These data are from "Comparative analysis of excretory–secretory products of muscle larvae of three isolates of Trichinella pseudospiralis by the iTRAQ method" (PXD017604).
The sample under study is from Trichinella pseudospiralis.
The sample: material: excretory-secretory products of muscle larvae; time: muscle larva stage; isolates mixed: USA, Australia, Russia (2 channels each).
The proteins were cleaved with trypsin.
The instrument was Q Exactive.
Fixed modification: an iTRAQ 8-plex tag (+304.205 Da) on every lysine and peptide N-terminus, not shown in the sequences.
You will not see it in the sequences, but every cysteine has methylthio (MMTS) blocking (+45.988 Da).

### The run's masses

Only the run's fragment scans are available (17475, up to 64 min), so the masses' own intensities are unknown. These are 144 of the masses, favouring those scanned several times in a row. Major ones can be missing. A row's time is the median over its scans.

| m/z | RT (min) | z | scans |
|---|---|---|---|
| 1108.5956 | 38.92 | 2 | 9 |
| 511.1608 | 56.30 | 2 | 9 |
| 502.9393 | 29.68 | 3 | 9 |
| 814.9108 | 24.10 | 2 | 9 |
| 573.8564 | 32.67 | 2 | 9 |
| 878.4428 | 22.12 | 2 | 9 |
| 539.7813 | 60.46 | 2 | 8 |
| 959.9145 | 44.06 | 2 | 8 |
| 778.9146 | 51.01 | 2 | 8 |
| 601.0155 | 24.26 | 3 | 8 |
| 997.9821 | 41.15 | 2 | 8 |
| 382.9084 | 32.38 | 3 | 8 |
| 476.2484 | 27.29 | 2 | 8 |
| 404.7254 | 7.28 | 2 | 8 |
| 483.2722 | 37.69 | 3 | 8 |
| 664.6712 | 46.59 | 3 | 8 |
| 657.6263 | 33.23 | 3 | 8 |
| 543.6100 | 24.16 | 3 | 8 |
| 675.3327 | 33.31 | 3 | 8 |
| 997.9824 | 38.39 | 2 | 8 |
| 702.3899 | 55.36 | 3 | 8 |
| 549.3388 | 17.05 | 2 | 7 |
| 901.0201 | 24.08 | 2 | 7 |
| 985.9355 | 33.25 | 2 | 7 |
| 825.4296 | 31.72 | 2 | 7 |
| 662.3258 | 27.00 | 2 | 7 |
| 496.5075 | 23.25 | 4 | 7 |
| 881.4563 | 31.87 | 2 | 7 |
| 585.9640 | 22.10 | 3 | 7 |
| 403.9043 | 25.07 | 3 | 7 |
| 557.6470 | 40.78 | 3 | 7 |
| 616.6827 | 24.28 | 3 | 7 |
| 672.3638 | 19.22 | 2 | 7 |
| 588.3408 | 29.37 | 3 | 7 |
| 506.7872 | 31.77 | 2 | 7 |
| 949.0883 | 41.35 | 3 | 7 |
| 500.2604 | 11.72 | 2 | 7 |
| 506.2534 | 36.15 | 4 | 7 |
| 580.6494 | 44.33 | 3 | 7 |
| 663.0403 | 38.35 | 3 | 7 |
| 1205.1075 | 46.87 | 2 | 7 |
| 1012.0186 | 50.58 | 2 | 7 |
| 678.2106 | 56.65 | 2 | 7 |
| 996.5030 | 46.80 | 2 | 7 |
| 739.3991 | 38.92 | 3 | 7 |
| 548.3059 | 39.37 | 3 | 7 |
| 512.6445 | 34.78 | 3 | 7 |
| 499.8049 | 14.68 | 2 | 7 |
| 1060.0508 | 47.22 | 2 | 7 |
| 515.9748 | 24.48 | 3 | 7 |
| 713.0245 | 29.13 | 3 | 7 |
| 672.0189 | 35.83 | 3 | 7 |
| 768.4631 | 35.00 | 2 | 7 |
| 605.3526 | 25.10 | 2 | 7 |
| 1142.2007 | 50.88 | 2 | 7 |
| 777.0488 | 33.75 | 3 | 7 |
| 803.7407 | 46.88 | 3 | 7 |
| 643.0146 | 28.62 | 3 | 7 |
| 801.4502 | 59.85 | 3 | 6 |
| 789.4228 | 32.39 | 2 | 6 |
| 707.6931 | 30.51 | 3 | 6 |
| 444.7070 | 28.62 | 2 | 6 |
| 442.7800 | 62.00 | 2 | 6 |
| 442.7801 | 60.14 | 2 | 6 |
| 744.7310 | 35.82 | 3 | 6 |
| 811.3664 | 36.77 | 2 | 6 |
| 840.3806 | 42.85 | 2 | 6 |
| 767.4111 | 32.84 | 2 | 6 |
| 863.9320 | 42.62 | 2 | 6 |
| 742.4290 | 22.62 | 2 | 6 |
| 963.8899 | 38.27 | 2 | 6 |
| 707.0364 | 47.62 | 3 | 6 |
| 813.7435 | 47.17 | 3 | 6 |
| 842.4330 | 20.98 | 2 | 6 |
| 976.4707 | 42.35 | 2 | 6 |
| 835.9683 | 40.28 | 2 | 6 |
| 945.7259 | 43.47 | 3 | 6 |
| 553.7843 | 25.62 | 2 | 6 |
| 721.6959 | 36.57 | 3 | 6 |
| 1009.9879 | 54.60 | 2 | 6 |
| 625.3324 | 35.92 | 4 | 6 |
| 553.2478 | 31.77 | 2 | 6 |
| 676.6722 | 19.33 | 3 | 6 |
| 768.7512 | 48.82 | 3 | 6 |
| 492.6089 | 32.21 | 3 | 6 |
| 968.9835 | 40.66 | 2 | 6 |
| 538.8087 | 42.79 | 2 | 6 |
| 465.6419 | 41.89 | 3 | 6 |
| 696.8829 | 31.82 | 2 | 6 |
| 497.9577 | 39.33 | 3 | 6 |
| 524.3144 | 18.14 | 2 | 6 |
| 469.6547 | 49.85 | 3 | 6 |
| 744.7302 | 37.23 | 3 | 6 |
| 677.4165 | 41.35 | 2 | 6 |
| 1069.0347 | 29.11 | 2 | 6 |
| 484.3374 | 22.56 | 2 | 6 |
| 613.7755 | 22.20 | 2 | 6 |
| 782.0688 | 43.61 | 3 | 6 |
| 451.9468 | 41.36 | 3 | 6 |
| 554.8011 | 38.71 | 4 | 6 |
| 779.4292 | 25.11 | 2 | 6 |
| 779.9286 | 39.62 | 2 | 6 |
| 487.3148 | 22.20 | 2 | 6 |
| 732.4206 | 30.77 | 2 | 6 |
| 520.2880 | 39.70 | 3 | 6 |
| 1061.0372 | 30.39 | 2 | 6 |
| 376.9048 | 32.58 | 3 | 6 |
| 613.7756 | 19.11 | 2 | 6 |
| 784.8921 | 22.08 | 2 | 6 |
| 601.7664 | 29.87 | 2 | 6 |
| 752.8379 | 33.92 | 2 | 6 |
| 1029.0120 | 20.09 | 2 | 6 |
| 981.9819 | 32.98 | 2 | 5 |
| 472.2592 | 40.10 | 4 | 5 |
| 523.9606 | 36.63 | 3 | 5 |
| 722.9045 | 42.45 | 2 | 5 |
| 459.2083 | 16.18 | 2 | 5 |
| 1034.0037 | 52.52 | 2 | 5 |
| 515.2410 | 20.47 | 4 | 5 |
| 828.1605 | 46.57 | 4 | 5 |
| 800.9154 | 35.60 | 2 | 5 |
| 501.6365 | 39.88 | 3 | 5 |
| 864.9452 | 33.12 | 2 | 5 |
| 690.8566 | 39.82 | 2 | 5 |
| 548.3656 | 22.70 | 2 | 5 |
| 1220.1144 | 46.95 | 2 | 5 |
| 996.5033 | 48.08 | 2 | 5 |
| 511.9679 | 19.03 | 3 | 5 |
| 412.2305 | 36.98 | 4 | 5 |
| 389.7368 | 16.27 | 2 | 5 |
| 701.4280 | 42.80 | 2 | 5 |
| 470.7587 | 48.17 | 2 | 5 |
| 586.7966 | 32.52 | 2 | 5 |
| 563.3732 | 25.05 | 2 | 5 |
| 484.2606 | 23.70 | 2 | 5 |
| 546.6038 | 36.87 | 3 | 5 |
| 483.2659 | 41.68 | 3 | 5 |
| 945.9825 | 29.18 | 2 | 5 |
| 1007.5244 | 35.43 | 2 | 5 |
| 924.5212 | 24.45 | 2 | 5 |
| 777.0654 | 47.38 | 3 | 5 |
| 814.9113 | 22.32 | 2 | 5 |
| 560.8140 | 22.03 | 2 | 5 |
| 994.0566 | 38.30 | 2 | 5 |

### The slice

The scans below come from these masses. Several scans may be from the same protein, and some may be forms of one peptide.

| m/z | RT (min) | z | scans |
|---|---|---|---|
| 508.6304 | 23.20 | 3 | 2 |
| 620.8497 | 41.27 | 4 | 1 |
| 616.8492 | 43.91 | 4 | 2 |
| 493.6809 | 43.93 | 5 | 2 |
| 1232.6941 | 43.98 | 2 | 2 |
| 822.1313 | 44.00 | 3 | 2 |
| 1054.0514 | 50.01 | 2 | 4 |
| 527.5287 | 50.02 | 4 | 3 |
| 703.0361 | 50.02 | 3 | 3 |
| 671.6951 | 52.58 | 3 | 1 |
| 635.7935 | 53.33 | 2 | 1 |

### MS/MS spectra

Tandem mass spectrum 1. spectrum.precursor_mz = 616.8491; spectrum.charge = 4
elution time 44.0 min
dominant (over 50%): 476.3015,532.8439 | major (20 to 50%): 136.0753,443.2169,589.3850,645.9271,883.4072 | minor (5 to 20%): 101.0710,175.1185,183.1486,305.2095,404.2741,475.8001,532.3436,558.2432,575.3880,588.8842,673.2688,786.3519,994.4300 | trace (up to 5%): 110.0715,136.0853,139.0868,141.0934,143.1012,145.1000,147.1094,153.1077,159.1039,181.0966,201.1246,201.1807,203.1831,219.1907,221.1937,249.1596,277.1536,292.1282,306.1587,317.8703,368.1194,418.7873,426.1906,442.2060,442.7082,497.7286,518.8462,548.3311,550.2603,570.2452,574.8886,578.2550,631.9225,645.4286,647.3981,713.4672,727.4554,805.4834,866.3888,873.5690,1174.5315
Peak labels: 175.12 (y1+); 306.16 (y2+); 443.22 (y3+); 558.24 (y4+); 673.27 (y5+); 786.35 (y6+); 883.41 (y7+); 442.21 (y7++); 1174.53 (y9+); 404.27 (b1+); 418.79 (b2++); 476.30 (b3++); 532.84 (b4++); 589.39 (b5++); 645.93 (b6++); 727.46 (b7++); 426.19 (y3-NH3+); 866.39 (y7-NH3+); 994.43 (y8-NH3+); 497.73 (y8-NH3++); 249.16 (internal LY-CO); 277.15 (internal LY); 292.13 (internal YQ); 368.12 (internal DDH); 548.33 (internal KD); 578.26 (internal PIDDH); 101.07 (imm(Q)); 110.07 (imm(H)); 136.08 (imm(Y)); 305.21 (intact tag)
Top candidate: VKDIILYQPIDDHMR
Reliability: 99%
Protein: Protein piccolo (Pclo, A0A0V1JVA6)

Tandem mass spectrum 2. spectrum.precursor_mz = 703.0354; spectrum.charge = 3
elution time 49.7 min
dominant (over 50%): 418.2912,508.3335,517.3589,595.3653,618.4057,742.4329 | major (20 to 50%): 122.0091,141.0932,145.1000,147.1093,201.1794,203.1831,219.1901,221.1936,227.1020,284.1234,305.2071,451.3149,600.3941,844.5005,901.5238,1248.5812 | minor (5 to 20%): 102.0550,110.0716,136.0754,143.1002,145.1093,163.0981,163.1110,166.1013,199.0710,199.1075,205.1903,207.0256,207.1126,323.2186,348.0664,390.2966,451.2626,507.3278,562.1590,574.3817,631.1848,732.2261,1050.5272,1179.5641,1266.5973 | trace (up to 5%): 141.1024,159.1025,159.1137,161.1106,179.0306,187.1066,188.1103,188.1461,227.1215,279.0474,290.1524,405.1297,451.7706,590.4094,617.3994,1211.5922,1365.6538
Peak labels: 451.31 (y1+); 508.33 (y2+); 595.37 (y3+); 742.43 (y4+); 418.29 (b1+); 517.36 (b2+); 618.41 (b3+); 844.50 (b5+); 901.52 (b6+); 1050.53 (b7+); 1179.56 (b8+); 1266.60 (b9+); 1365.65 (b10+); 600.39 (b3-H2O+); 1248.58 (b9-H2O+); 390.30 (a1+); 590.41 (a3+); 179.03 (internal GC-CO); 187.11 (internal SV); 199.11 (internal TP); 207.03 (internal GC); 227.10 (internal PE); 284.12 (internal PEG); 562.16 (internal PEGCE); 102.06 (imm(E)); 305.21 (intact tag)
Top candidate: IVTPEGCESVFSGK
Reliability: 99%
Protein: Protein piccolo (Pclo, A0A0V1JVA6)

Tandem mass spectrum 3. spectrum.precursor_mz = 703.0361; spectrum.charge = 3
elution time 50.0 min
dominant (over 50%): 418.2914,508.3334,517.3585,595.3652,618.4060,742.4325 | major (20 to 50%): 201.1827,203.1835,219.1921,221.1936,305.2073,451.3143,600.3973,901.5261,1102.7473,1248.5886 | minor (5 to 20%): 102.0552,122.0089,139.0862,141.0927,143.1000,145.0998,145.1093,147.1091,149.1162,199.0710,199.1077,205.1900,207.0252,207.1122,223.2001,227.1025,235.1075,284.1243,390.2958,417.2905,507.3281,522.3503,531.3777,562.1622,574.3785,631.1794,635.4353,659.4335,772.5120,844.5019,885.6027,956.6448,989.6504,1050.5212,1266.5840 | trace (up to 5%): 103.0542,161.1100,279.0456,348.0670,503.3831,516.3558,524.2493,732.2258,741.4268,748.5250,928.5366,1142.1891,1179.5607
Same precursor as scan 2 and at about the same time. The peaks in common include scan 2's b6+, b7+, b8+, b9+, y1+, y2+, y3+ and y4+.
Peak labels: 451.31 (y1+); 508.33 (y2+); 595.37 (y3+); 742.43 (y4+); 928.54 (y6+); 418.29 (b1+); 517.36 (b2+); 618.41 (b3+); 844.50 (b5+); 901.53 (b6+); 1050.52 (b7+); 1179.56 (b8+); 1266.58 (b9+); 600.40 (b3-H2O+); 1248.59 (b9-H2O+); 390.30 (a1+); 199.11 (internal TP); 207.03 (internal GC); 207.11 (internal FS-CO); 227.10 (internal PE); 235.11 (internal FS); 279.05 (internal CE); 562.16 (internal PEGCE); 102.06 (imm(E)); 305.21 (intact tag)
Top candidate: IVTPEGCESVFSGK
Reliability: 99%
Protein: Protein piccolo (Pclo, A0A0V1JVA6)

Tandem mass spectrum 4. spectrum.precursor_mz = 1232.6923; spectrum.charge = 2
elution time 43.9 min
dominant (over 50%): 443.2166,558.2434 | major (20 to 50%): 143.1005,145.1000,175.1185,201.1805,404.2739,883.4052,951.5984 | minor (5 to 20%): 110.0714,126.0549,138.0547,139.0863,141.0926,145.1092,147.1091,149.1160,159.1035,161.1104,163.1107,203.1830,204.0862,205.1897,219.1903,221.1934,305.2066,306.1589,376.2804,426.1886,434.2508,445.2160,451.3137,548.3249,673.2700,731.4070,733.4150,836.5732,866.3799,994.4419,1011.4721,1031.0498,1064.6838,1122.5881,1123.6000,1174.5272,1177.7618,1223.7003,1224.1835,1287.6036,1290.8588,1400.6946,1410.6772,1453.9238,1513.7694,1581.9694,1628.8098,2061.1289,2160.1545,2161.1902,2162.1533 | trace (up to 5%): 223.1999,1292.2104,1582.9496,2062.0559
Same neutral mass as scan 1, in a different charge state and at about the same time. Shared peaks include that scan's b1+, y1+, y2+, y3+, y4+, y5+, y7+ and y9+.
Peak labels: 175.12 (y1+); 306.16 (y2+); 443.22 (y3+); 558.24 (y4+); 673.27 (y5+); 883.41 (y7+); 1011.47 (y8+); 1174.53 (y9+); 1287.60 (y10+); 1400.69 (y11+); 1513.77 (y12+); 1628.81 (y13+); 2061.13 (y14+); 1031.05 (y14++); 404.27 (b1+); 836.57 (b2+); 951.60 (b3+); 1064.68 (b4+); 1177.76 (b5+); 1290.86 (b6+); 1453.92 (b7+); 1581.97 (b8+); 426.19 (y3-NH3+); 866.38 (y7-NH3+); 994.44 (y8-NH3+); 376.28 (a1+); 1223.70 (parent-H2O++); 1224.18 (parent-NH3++); 110.07 (imm(H))
Top candidate: VKDIILYQPIDDHMR
Reliability: 99%
Protein: Protein piccolo (Pclo, A0A0V1JVA6)

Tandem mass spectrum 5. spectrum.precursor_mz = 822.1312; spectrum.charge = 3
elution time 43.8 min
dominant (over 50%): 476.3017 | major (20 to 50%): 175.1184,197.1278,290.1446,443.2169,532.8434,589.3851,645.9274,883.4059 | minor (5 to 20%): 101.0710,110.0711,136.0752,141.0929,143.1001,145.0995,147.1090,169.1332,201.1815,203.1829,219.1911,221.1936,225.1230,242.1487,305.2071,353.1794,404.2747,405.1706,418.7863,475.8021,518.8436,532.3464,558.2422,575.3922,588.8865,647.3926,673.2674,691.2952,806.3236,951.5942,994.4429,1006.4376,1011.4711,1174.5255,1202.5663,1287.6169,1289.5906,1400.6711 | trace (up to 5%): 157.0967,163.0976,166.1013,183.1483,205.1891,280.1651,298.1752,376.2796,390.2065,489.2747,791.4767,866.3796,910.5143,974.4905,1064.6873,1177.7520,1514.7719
Same neutral mass as scan 4, in a different charge state and at about the same time. The peaks in common include that scan's y3+, y4+, y5+, y7+, y8+, y9+, y10+ and y11+.
Peak labels: 175.12 (y1+); 443.22 (y3+); 558.24 (y4+); 673.27 (y5+); 883.41 (y7+); 1011.47 (y8+); 1174.53 (y9+); 1287.62 (y10+); 1400.67 (y11+); 404.27 (b1+); 418.79 (b2++); 951.59 (b3+); 476.30 (b3++); 1064.69 (b4+); 532.84 (b4++); 1177.75 (b5+); 589.39 (b5++); 645.93 (b6++); 791.48 (b8++); 866.38 (y7-NH3+); 994.44 (y8-NH3+); 376.28 (a1+); 101.07 (imm(Q)); 110.07 (imm(H)); 136.08 (imm(Y))
Top candidate: VKDIILYQPIDDHMR
Reliability: 99%
Protein: Protein piccolo (Pclo, A0A0V1JVA6)

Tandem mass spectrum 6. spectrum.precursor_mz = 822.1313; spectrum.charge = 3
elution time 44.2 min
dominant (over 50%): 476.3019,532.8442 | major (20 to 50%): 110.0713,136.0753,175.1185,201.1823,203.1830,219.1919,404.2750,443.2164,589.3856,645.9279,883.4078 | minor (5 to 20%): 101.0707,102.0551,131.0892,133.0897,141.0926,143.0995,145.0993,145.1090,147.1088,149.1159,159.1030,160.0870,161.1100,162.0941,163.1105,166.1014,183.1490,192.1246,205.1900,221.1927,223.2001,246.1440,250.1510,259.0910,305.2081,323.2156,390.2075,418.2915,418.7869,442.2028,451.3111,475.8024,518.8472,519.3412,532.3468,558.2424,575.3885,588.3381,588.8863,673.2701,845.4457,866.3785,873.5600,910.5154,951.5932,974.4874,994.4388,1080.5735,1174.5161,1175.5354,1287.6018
The same precursor as scan 5 and at about the same time. Recurring here: scan 5's b6++, y1+, y3+, y4+, y5+, y7+, y9+ and y10+.
Peak labels: 175.12 (y1+); 443.22 (y3+); 558.24 (y4+); 673.27 (y5+); 883.41 (y7+); 442.20 (y7++); 1174.52 (y9+); 1287.60 (y10+); 404.28 (b1+); 418.79 (b2++); 951.59 (b3+); 476.30 (b3++); 532.84 (b4++); 589.39 (b5++); 645.93 (b6++); 866.38 (y7-NH3+); 994.44 (y8-NH3+); 101.07 (imm(Q)); 110.07 (imm(H)); 136.08 (imm(Y)); 305.21 (intact tag)
Top candidate: VKDIILYQPIDDHMR
Reliability: 99%
Protein: Protein piccolo (Pclo, A0A0V1JVA6)

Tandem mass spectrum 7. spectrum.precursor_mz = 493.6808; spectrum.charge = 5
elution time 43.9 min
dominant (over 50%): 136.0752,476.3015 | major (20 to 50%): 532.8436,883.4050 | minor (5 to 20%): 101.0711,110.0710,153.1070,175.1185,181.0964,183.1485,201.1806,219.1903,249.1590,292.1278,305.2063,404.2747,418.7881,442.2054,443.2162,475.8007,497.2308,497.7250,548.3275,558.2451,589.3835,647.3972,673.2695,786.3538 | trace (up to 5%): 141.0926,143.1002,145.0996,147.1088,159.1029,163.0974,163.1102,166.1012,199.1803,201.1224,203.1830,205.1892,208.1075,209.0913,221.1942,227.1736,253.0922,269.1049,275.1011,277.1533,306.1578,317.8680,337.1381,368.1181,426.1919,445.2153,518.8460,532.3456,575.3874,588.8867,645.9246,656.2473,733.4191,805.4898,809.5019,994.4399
Same neutral mass as scan 1, at another charge and at about the same time. The peaks in common include scan 1's y1+, y2+, y3+, y4+, y5+, y6+, y7+ and y7++.
Peak labels: 175.12 (y1+); 306.16 (y2+); 443.22 (y3+); 558.25 (y4+); 673.27 (y5+); 337.14 (y5++); 786.35 (y6+); 883.41 (y7+); 442.21 (y7++); 404.27 (b1+); 418.79 (b2++); 476.30 (b3++); 532.84 (b4++); 589.38 (b5++); 645.92 (b6++); 426.19 (y3-NH3+); 656.25 (y5-NH3+); 994.44 (y8-NH3+); 497.23 (y8-H2O++); 497.73 (y8-NH3++); 199.18 (internal II-CO); 227.17 (internal II); 249.16 (internal LY-CO); 253.09 (internal DH); 269.10 (internal HM); 277.15 (internal LY); 292.13 (internal YQ); 368.12 (internal DDH); 548.33 (internal KD); 101.07 (imm(Q)); 110.07 (imm(H)); 136.08 (imm(Y))
Top candidate: VKDIILYQPIDDHMR
Reliability: 99%
Protein: Protein piccolo (Pclo, A0A0V1JVA6)

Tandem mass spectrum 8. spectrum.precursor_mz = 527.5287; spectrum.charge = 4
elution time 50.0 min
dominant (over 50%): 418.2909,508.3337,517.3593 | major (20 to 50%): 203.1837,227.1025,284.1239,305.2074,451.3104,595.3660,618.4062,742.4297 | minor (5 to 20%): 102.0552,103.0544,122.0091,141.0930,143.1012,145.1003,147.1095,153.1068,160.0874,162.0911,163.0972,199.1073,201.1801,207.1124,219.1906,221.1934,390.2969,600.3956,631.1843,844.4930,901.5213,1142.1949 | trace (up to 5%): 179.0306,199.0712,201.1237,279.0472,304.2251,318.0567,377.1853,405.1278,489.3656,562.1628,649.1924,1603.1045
Same neutral mass as scan 3, at another charge and at about the same time. Recurring here: that scan's b2+, b3+, b5+, b6+, y1+, y2+, y3+ and y4+.
Peak labels: 451.31 (y1+); 508.33 (y2+); 595.37 (y3+); 742.43 (y4+); 418.29 (b1+); 517.36 (b2+); 618.41 (b3+); 844.49 (b5+); 901.52 (b6+); 600.40 (b3-H2O+); 390.30 (a1+); 489.37 (a2+); 199.11 (internal TP); 649.19 (internal PEGCES); 102.06 (imm(E)); 305.21 (intact tag)
Top candidate: IVTPEGCESVFSGK
Reliability: 99%
Protein: Protein piccolo (Pclo, A0A0V1JVA6)

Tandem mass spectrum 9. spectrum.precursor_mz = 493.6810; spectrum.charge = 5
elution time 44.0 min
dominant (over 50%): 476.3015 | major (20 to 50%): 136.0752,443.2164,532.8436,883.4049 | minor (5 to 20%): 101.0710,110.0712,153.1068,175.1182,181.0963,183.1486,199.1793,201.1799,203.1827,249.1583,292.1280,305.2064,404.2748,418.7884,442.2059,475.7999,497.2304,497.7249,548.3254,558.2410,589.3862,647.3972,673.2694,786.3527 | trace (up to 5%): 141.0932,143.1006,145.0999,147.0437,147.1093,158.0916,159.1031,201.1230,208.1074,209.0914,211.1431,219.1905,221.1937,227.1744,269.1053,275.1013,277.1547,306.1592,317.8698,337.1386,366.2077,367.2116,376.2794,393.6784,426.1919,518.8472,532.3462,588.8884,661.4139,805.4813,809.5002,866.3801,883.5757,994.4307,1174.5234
The same precursor as scan 7 and at about the same time. The peaks in common include scan 7's y2+, y3+, y4+, y5+, y5++, y6+, y7+ and y7++.
Peak labels: 175.12 (y1+); 306.16 (y2+); 443.22 (y3+); 558.24 (y4+); 673.27 (y5+); 337.14 (y5++); 786.35 (y6+); 393.68 (y6++); 883.40 (y7+); 442.21 (y7++); 1174.52 (y9+); 404.27 (b1+); 418.79 (b2++); 476.30 (b3++); 532.84 (b4++); 589.39 (b5++); 158.09 (y1-NH3+); 426.19 (y3-NH3+); 866.38 (y7-NH3+); 994.43 (y8-NH3+); 497.23 (y8-H2O++); 497.72 (y8-NH3++); 376.28 (a1+); 183.15 (internal PI-CO); 199.18 (internal II-CO); 211.14 (internal PI); 227.17 (internal II); 249.16 (internal LY-CO); 269.11 (internal HM); 277.15 (internal LY); 292.13 (internal YQ); 661.41 (internal KDI); 101.07 (imm(Q)); 110.07 (imm(H)); 136.08 (imm(Y))
Top candidate: VKDIILYQPIDDHMR
Reliability: 99%
Protein: Protein piccolo (Pclo, A0A0V1JVA6)

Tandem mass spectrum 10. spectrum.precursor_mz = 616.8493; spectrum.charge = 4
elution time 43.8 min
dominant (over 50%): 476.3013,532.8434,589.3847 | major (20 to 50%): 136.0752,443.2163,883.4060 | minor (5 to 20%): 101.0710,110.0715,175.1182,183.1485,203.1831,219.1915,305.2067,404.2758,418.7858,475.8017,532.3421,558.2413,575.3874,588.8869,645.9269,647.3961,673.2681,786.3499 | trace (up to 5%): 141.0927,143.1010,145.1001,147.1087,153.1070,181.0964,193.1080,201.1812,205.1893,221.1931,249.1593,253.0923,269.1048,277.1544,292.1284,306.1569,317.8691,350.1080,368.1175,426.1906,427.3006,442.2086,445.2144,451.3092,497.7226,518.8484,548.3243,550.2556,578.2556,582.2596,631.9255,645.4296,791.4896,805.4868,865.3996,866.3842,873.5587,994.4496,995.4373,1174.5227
The same neutral mass as scan 7, in a different charge state and at about the same time. Shared peaks include that scan's y1+, y2+, y3+, y4+, y5+, y6+, y7+ and y7++.
Peak labels: 175.12 (y1+); 306.16 (y2+); 443.22 (y3+); 558.24 (y4+); 673.27 (y5+); 786.35 (y6+); 883.41 (y7+); 442.21 (y7++); 1174.52 (y9+); 404.28 (b1+); 418.79 (b2++); 476.30 (b3++); 532.84 (b4++); 589.38 (b5++); 645.93 (b6++); 791.49 (b8++); 426.19 (y3-NH3+); 865.40 (y7-H2O+); 866.38 (y7-NH3+); 994.45 (y8-NH3+); 497.72 (y8-NH3++); 249.16 (internal LY-CO); 253.09 (internal DH); 269.10 (internal HM); 277.15 (internal LY); 292.13 (internal YQ); 368.12 (internal DDH); 578.26 (internal PIDDH); 101.07 (imm(Q)); 110.07 (imm(H)); 136.08 (imm(Y))
Top candidate: VKDIILYQPIDDHMR
Reliability: 99%
Protein: Protein piccolo (Pclo, A0A0V1JVA6)

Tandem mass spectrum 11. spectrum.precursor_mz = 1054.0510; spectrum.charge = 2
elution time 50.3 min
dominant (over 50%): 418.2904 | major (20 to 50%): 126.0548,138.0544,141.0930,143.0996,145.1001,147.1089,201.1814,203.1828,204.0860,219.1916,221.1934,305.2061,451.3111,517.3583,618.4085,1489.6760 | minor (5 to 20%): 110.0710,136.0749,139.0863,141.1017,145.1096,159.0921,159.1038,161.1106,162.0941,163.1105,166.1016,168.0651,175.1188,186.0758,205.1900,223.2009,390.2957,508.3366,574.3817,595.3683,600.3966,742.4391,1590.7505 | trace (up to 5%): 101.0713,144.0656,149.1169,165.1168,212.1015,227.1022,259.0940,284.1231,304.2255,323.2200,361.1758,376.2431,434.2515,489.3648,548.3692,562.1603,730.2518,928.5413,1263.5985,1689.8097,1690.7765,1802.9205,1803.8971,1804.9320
The same neutral mass as scan 3, at another charge and at about the same time. Shared peaks include that scan's b1+, b2+, b3+, y1+, y2+, y3+, y4+ and y6+.
Peak labels: 451.31 (y1+); 508.34 (y2+); 595.37 (y3+); 742.44 (y4+); 928.54 (y6+); 1263.60 (y9+); 1489.68 (y11+); 1590.75 (y12+); 1689.81 (y13+); 418.29 (b1+); 517.36 (b2+); 618.41 (b3+); 600.40 (b3-H2O+); 390.30 (a1+); 489.36 (a2+); 284.12 (internal PEG); 562.16 (internal PEGCE)
Top candidate: IVTPEGCESVFSGK
Reliability: 99%
Protein: Protein piccolo (Pclo, A0A0V1JVA6)

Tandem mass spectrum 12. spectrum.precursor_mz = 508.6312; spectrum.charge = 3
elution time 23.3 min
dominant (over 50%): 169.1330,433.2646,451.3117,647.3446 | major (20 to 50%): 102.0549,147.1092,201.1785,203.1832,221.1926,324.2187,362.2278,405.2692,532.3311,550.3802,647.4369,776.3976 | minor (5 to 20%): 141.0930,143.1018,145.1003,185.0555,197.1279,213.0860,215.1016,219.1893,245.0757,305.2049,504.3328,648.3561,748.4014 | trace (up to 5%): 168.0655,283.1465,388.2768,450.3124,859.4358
Peak labels: 451.31 (y1+); 550.38 (y2+); 324.22 (y3++); 362.23 (b1+); 433.26 (b2+); 532.33 (b3+); 776.40 (b5+); 859.44 (b6-H2O+); 405.27 (a2+); 504.33 (a3+); 748.40 (a5+); 215.10 (internal VD); 102.05 (imm(E))
Top candidate: GAVDETPVK
Reliability: 95%
Protein: Protein piccolo (Pclo, A0A0V1JVA6)

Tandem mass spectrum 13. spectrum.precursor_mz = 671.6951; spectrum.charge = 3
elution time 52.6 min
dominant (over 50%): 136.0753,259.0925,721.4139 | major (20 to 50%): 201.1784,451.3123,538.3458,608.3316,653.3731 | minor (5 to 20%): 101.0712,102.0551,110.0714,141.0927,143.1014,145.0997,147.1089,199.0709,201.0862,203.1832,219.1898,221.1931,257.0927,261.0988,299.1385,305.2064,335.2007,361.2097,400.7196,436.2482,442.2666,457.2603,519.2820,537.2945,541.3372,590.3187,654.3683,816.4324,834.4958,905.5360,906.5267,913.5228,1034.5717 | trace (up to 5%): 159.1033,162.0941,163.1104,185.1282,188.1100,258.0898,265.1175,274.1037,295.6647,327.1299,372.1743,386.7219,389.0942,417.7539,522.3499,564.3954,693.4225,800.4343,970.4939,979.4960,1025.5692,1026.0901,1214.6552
Peak labels: 451.31 (y1+); 538.35 (y2+); 653.37 (y3+); 816.43 (y4+); 979.50 (y5+); 436.25 (b1+); 537.29 (b2+); 608.33 (b3+); 721.41 (b4+); 834.50 (b5+); 905.54 (b6+); 1034.57 (b7+); 519.28 (b2-H2O+); 590.32 (b3-H2O+); 693.42 (a4+); 185.13 (internal AL); 201.09 (internal AE); 299.14 (internal YY-CO); 327.13 (internal YY); 102.06 (imm(E)); 136.08 (imm(Y))
Top candidate: MTALIAEYYN[+0.9840]SK
Reliability: 99%
Protein: Protein piccolo (Pclo, A0A0V1JVA6)

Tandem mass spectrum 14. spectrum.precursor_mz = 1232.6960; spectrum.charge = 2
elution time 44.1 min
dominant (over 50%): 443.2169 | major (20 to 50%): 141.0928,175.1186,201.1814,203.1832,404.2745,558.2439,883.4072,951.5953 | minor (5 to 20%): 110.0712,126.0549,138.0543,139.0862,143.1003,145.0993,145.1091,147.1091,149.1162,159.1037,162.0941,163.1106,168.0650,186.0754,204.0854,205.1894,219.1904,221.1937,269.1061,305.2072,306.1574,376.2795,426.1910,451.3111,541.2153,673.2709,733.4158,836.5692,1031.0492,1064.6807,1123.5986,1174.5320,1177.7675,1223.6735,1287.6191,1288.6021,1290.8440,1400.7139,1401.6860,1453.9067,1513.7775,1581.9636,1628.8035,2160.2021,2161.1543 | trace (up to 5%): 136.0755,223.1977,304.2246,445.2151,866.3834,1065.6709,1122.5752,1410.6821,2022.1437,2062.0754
The same neutral mass as scan 6, in a different charge state and at about the same time. Recurring here: scan 6's b3+, y1+, y3+, y4+, y5+, y7+, y9+ and y10+.
Peak labels: 175.12 (y1+); 306.16 (y2+); 443.22 (y3+); 558.24 (y4+); 673.27 (y5+); 883.41 (y7+); 1174.53 (y9+); 1287.62 (y10+); 1400.71 (y11+); 1513.78 (y12+); 1628.80 (y13+); 1031.05 (y14++); 404.27 (b1+); 836.57 (b2+); 951.60 (b3+); 1064.68 (b4+); 1177.77 (b5+); 1290.84 (b6+); 1453.91 (b7+); 1581.96 (b8+); 2022.14 (b12+); 426.19 (y3-NH3+); 541.22 (y4-NH3+); 866.38 (y7-NH3+); 376.28 (a1+); 1223.67 (parent-H2O++); 269.11 (internal HM); 110.07 (imm(H)); 136.08 (imm(Y))
Top candidate: VKDIILYQPIDDHMR
Reliability: 99%
Protein: Protein piccolo (Pclo, A0A0V1JVA6)

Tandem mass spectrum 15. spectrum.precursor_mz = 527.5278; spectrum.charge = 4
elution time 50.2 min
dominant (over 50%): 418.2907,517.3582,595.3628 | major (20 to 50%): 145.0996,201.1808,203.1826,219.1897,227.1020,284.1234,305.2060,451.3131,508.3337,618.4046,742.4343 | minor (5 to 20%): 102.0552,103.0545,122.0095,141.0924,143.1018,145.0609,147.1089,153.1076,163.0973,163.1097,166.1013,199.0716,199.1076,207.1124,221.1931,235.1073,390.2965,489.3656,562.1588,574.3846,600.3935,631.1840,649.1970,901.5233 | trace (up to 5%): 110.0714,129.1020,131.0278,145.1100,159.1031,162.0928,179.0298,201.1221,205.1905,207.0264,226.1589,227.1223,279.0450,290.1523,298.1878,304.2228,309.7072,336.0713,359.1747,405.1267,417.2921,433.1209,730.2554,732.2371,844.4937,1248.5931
The same neutral mass as scan 2, at another charge. Shared peaks include scan 2's b2+, b3+, b5+, b6+, y1+, y2+, y3+ and y4+.
Peak labels: 451.31 (y1+); 226.16 (y1++); 508.33 (y2+); 595.36 (y3+); 298.19 (y3++); 742.43 (y4+); 418.29 (b1+); 517.36 (b2+); 618.40 (b3+); 844.49 (b5+); 901.52 (b6+); 600.39 (b3-H2O+); 390.30 (a1+); 489.37 (a2+); 201.12 (internal VT); 227.10 (internal PE); 279.05 (internal CE); 562.16 (internal PEGCE); 102.06 (imm(E)); 305.21 (intact tag)
Top candidate: IVTPEGCESVFSGK
Reliability: 99%
Protein: Protein piccolo (Pclo, A0A0V1JVA6)

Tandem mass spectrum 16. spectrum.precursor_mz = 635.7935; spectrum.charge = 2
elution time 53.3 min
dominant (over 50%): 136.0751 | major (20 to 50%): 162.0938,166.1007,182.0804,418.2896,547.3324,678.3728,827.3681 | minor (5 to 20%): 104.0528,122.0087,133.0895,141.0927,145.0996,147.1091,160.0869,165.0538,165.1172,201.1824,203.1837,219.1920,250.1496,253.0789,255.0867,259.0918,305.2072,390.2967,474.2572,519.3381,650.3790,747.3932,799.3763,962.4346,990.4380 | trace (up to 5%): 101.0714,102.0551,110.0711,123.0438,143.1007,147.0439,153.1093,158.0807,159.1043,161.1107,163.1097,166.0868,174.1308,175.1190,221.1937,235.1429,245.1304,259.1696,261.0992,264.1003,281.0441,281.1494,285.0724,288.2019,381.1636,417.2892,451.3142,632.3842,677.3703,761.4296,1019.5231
Peak labels: 182.08 (y1+); 281.15 (y2+); 418.29 (b1+); 547.33 (b2+); 678.37 (b3+); 827.37 (b4+); 990.44 (b5+); 390.30 (a1+); 519.34 (a2+); 650.38 (a3+); 799.38 (a4+); 962.43 (a5+); 281.04 (internal MC); 102.06 (imm(E)); 104.05 (imm(M)); 136.08 (imm(Y)); 305.21 (intact tag)
Top candidate: IEMCYVY
Reliability: 95%
Protein: Protein piccolo (Pclo, A0A0V1JVA6)

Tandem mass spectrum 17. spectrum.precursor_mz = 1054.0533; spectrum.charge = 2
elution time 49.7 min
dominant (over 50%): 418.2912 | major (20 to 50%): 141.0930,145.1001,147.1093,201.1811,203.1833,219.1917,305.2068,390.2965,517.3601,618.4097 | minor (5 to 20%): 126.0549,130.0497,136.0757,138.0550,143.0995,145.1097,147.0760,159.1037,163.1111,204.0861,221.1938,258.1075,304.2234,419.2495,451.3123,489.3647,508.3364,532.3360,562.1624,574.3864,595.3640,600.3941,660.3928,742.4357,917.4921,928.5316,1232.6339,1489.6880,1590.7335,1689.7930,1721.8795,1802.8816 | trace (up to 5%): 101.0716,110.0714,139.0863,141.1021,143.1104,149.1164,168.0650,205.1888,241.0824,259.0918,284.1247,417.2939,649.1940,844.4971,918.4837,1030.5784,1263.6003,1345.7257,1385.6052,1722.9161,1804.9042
The same precursor as scan 11. The peaks in common include scan 11's y2+, y3+, y4+, y6+, y9+, y11+, y12+ and y13+.
Peak labels: 451.31 (y1+); 508.34 (y2+); 595.36 (y3+); 742.44 (y4+); 928.53 (y6+); 1263.60 (y9+); 1489.69 (y11+); 1590.73 (y12+); 1689.79 (y13+); 418.29 (b1+); 517.36 (b2+); 618.41 (b3+); 844.50 (b5+); 600.39 (b3-H2O+); 390.30 (a1+); 489.36 (a2+); 562.16 (internal PEGCE); 649.19 (internal PEGCES)
Top candidate: IVTPEGCESVFSGK
Reliability: 99%
Protein: Protein piccolo (Pclo, A0A0V1JVA6)

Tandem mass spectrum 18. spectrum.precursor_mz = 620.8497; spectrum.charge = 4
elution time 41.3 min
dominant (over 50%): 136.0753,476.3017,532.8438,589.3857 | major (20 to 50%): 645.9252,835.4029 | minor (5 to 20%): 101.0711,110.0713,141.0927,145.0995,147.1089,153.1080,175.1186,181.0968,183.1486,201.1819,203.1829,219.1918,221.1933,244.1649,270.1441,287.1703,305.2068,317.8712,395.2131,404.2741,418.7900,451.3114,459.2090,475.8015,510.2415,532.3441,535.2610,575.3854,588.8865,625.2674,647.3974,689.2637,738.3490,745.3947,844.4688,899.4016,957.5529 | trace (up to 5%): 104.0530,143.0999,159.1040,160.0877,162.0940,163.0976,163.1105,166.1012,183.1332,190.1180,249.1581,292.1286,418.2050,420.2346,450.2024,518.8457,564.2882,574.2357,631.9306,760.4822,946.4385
Relative to scan 14, the neutral mass is about 15.99 Da heavier. The peaks in common include scan 14's b1+ and y1+. Shifted by that mass: scan 14's y3+ to 459.21, y4+ to 574.24, y5+ to 689.26, y7+ to 899.40.
Peak labels: 175.12 (y1+); 459.21 (y3+); 574.24 (y4+); 689.26 (y5+); 899.40 (y7+); 450.20 (y7++); 404.27 (b1+); 418.79 (b2++); 476.30 (b3++); 532.84 (b4++); 589.39 (b5++); 645.93 (b6++); 395.21 (y3-CH4SO+); 625.27 (y5-CH4SO+); 738.35 (y6-CH4SO+); 835.40 (y7-CH4SO+); 418.21 (y7-CH4SO++); 292.13 (internal YQ); 101.07 (imm(Q)); 104.05 (imm(M)); 110.07 (imm(H)); 136.08 (imm(Y)); 305.21 (intact tag)
Top candidate: VKDIILYQPIDDHM[+15.9949]R
Reliability: 98%
Protein: Protein piccolo (Pclo, A0A0V1JVA6)

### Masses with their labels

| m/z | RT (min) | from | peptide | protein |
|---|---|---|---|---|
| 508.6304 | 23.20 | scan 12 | GAVDETPVK | Pclo |
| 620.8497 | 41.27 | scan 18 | VKDIILYQPIDDHM[+15.9949]R | Pclo |
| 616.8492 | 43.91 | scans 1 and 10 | VKDIILYQPIDDHMR | Pclo |
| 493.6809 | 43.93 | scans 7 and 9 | VKDIILYQPIDDHMR | Pclo |
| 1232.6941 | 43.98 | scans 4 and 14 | VKDIILYQPIDDHMR | Pclo |
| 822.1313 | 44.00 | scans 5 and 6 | VKDIILYQPIDDHMR | Pclo |
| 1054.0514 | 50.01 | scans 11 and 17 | IVTPEGCESVFSGK | Pclo |
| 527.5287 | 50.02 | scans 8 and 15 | IVTPEGCESVFSGK | Pclo |
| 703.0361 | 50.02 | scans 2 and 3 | IVTPEGCESVFSGK | Pclo |
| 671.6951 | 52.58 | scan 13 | MTALIAEYYN[+0.9840]SK | Pclo |
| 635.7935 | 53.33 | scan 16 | IEMCYVY | Pclo |

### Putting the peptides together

- Scans 1, 2, 3, 4, 5, 6, 7, 8, 9, 10, 11, 12, 13, 14, 15, 16, 17 and 18: 5 peptides of Protein piccolo (Pclo, A0A0V1JVA6). These scans cover residues 2269-2280, 2399-2413, 2451-2457 and 2463-2485 of its 2553 residues.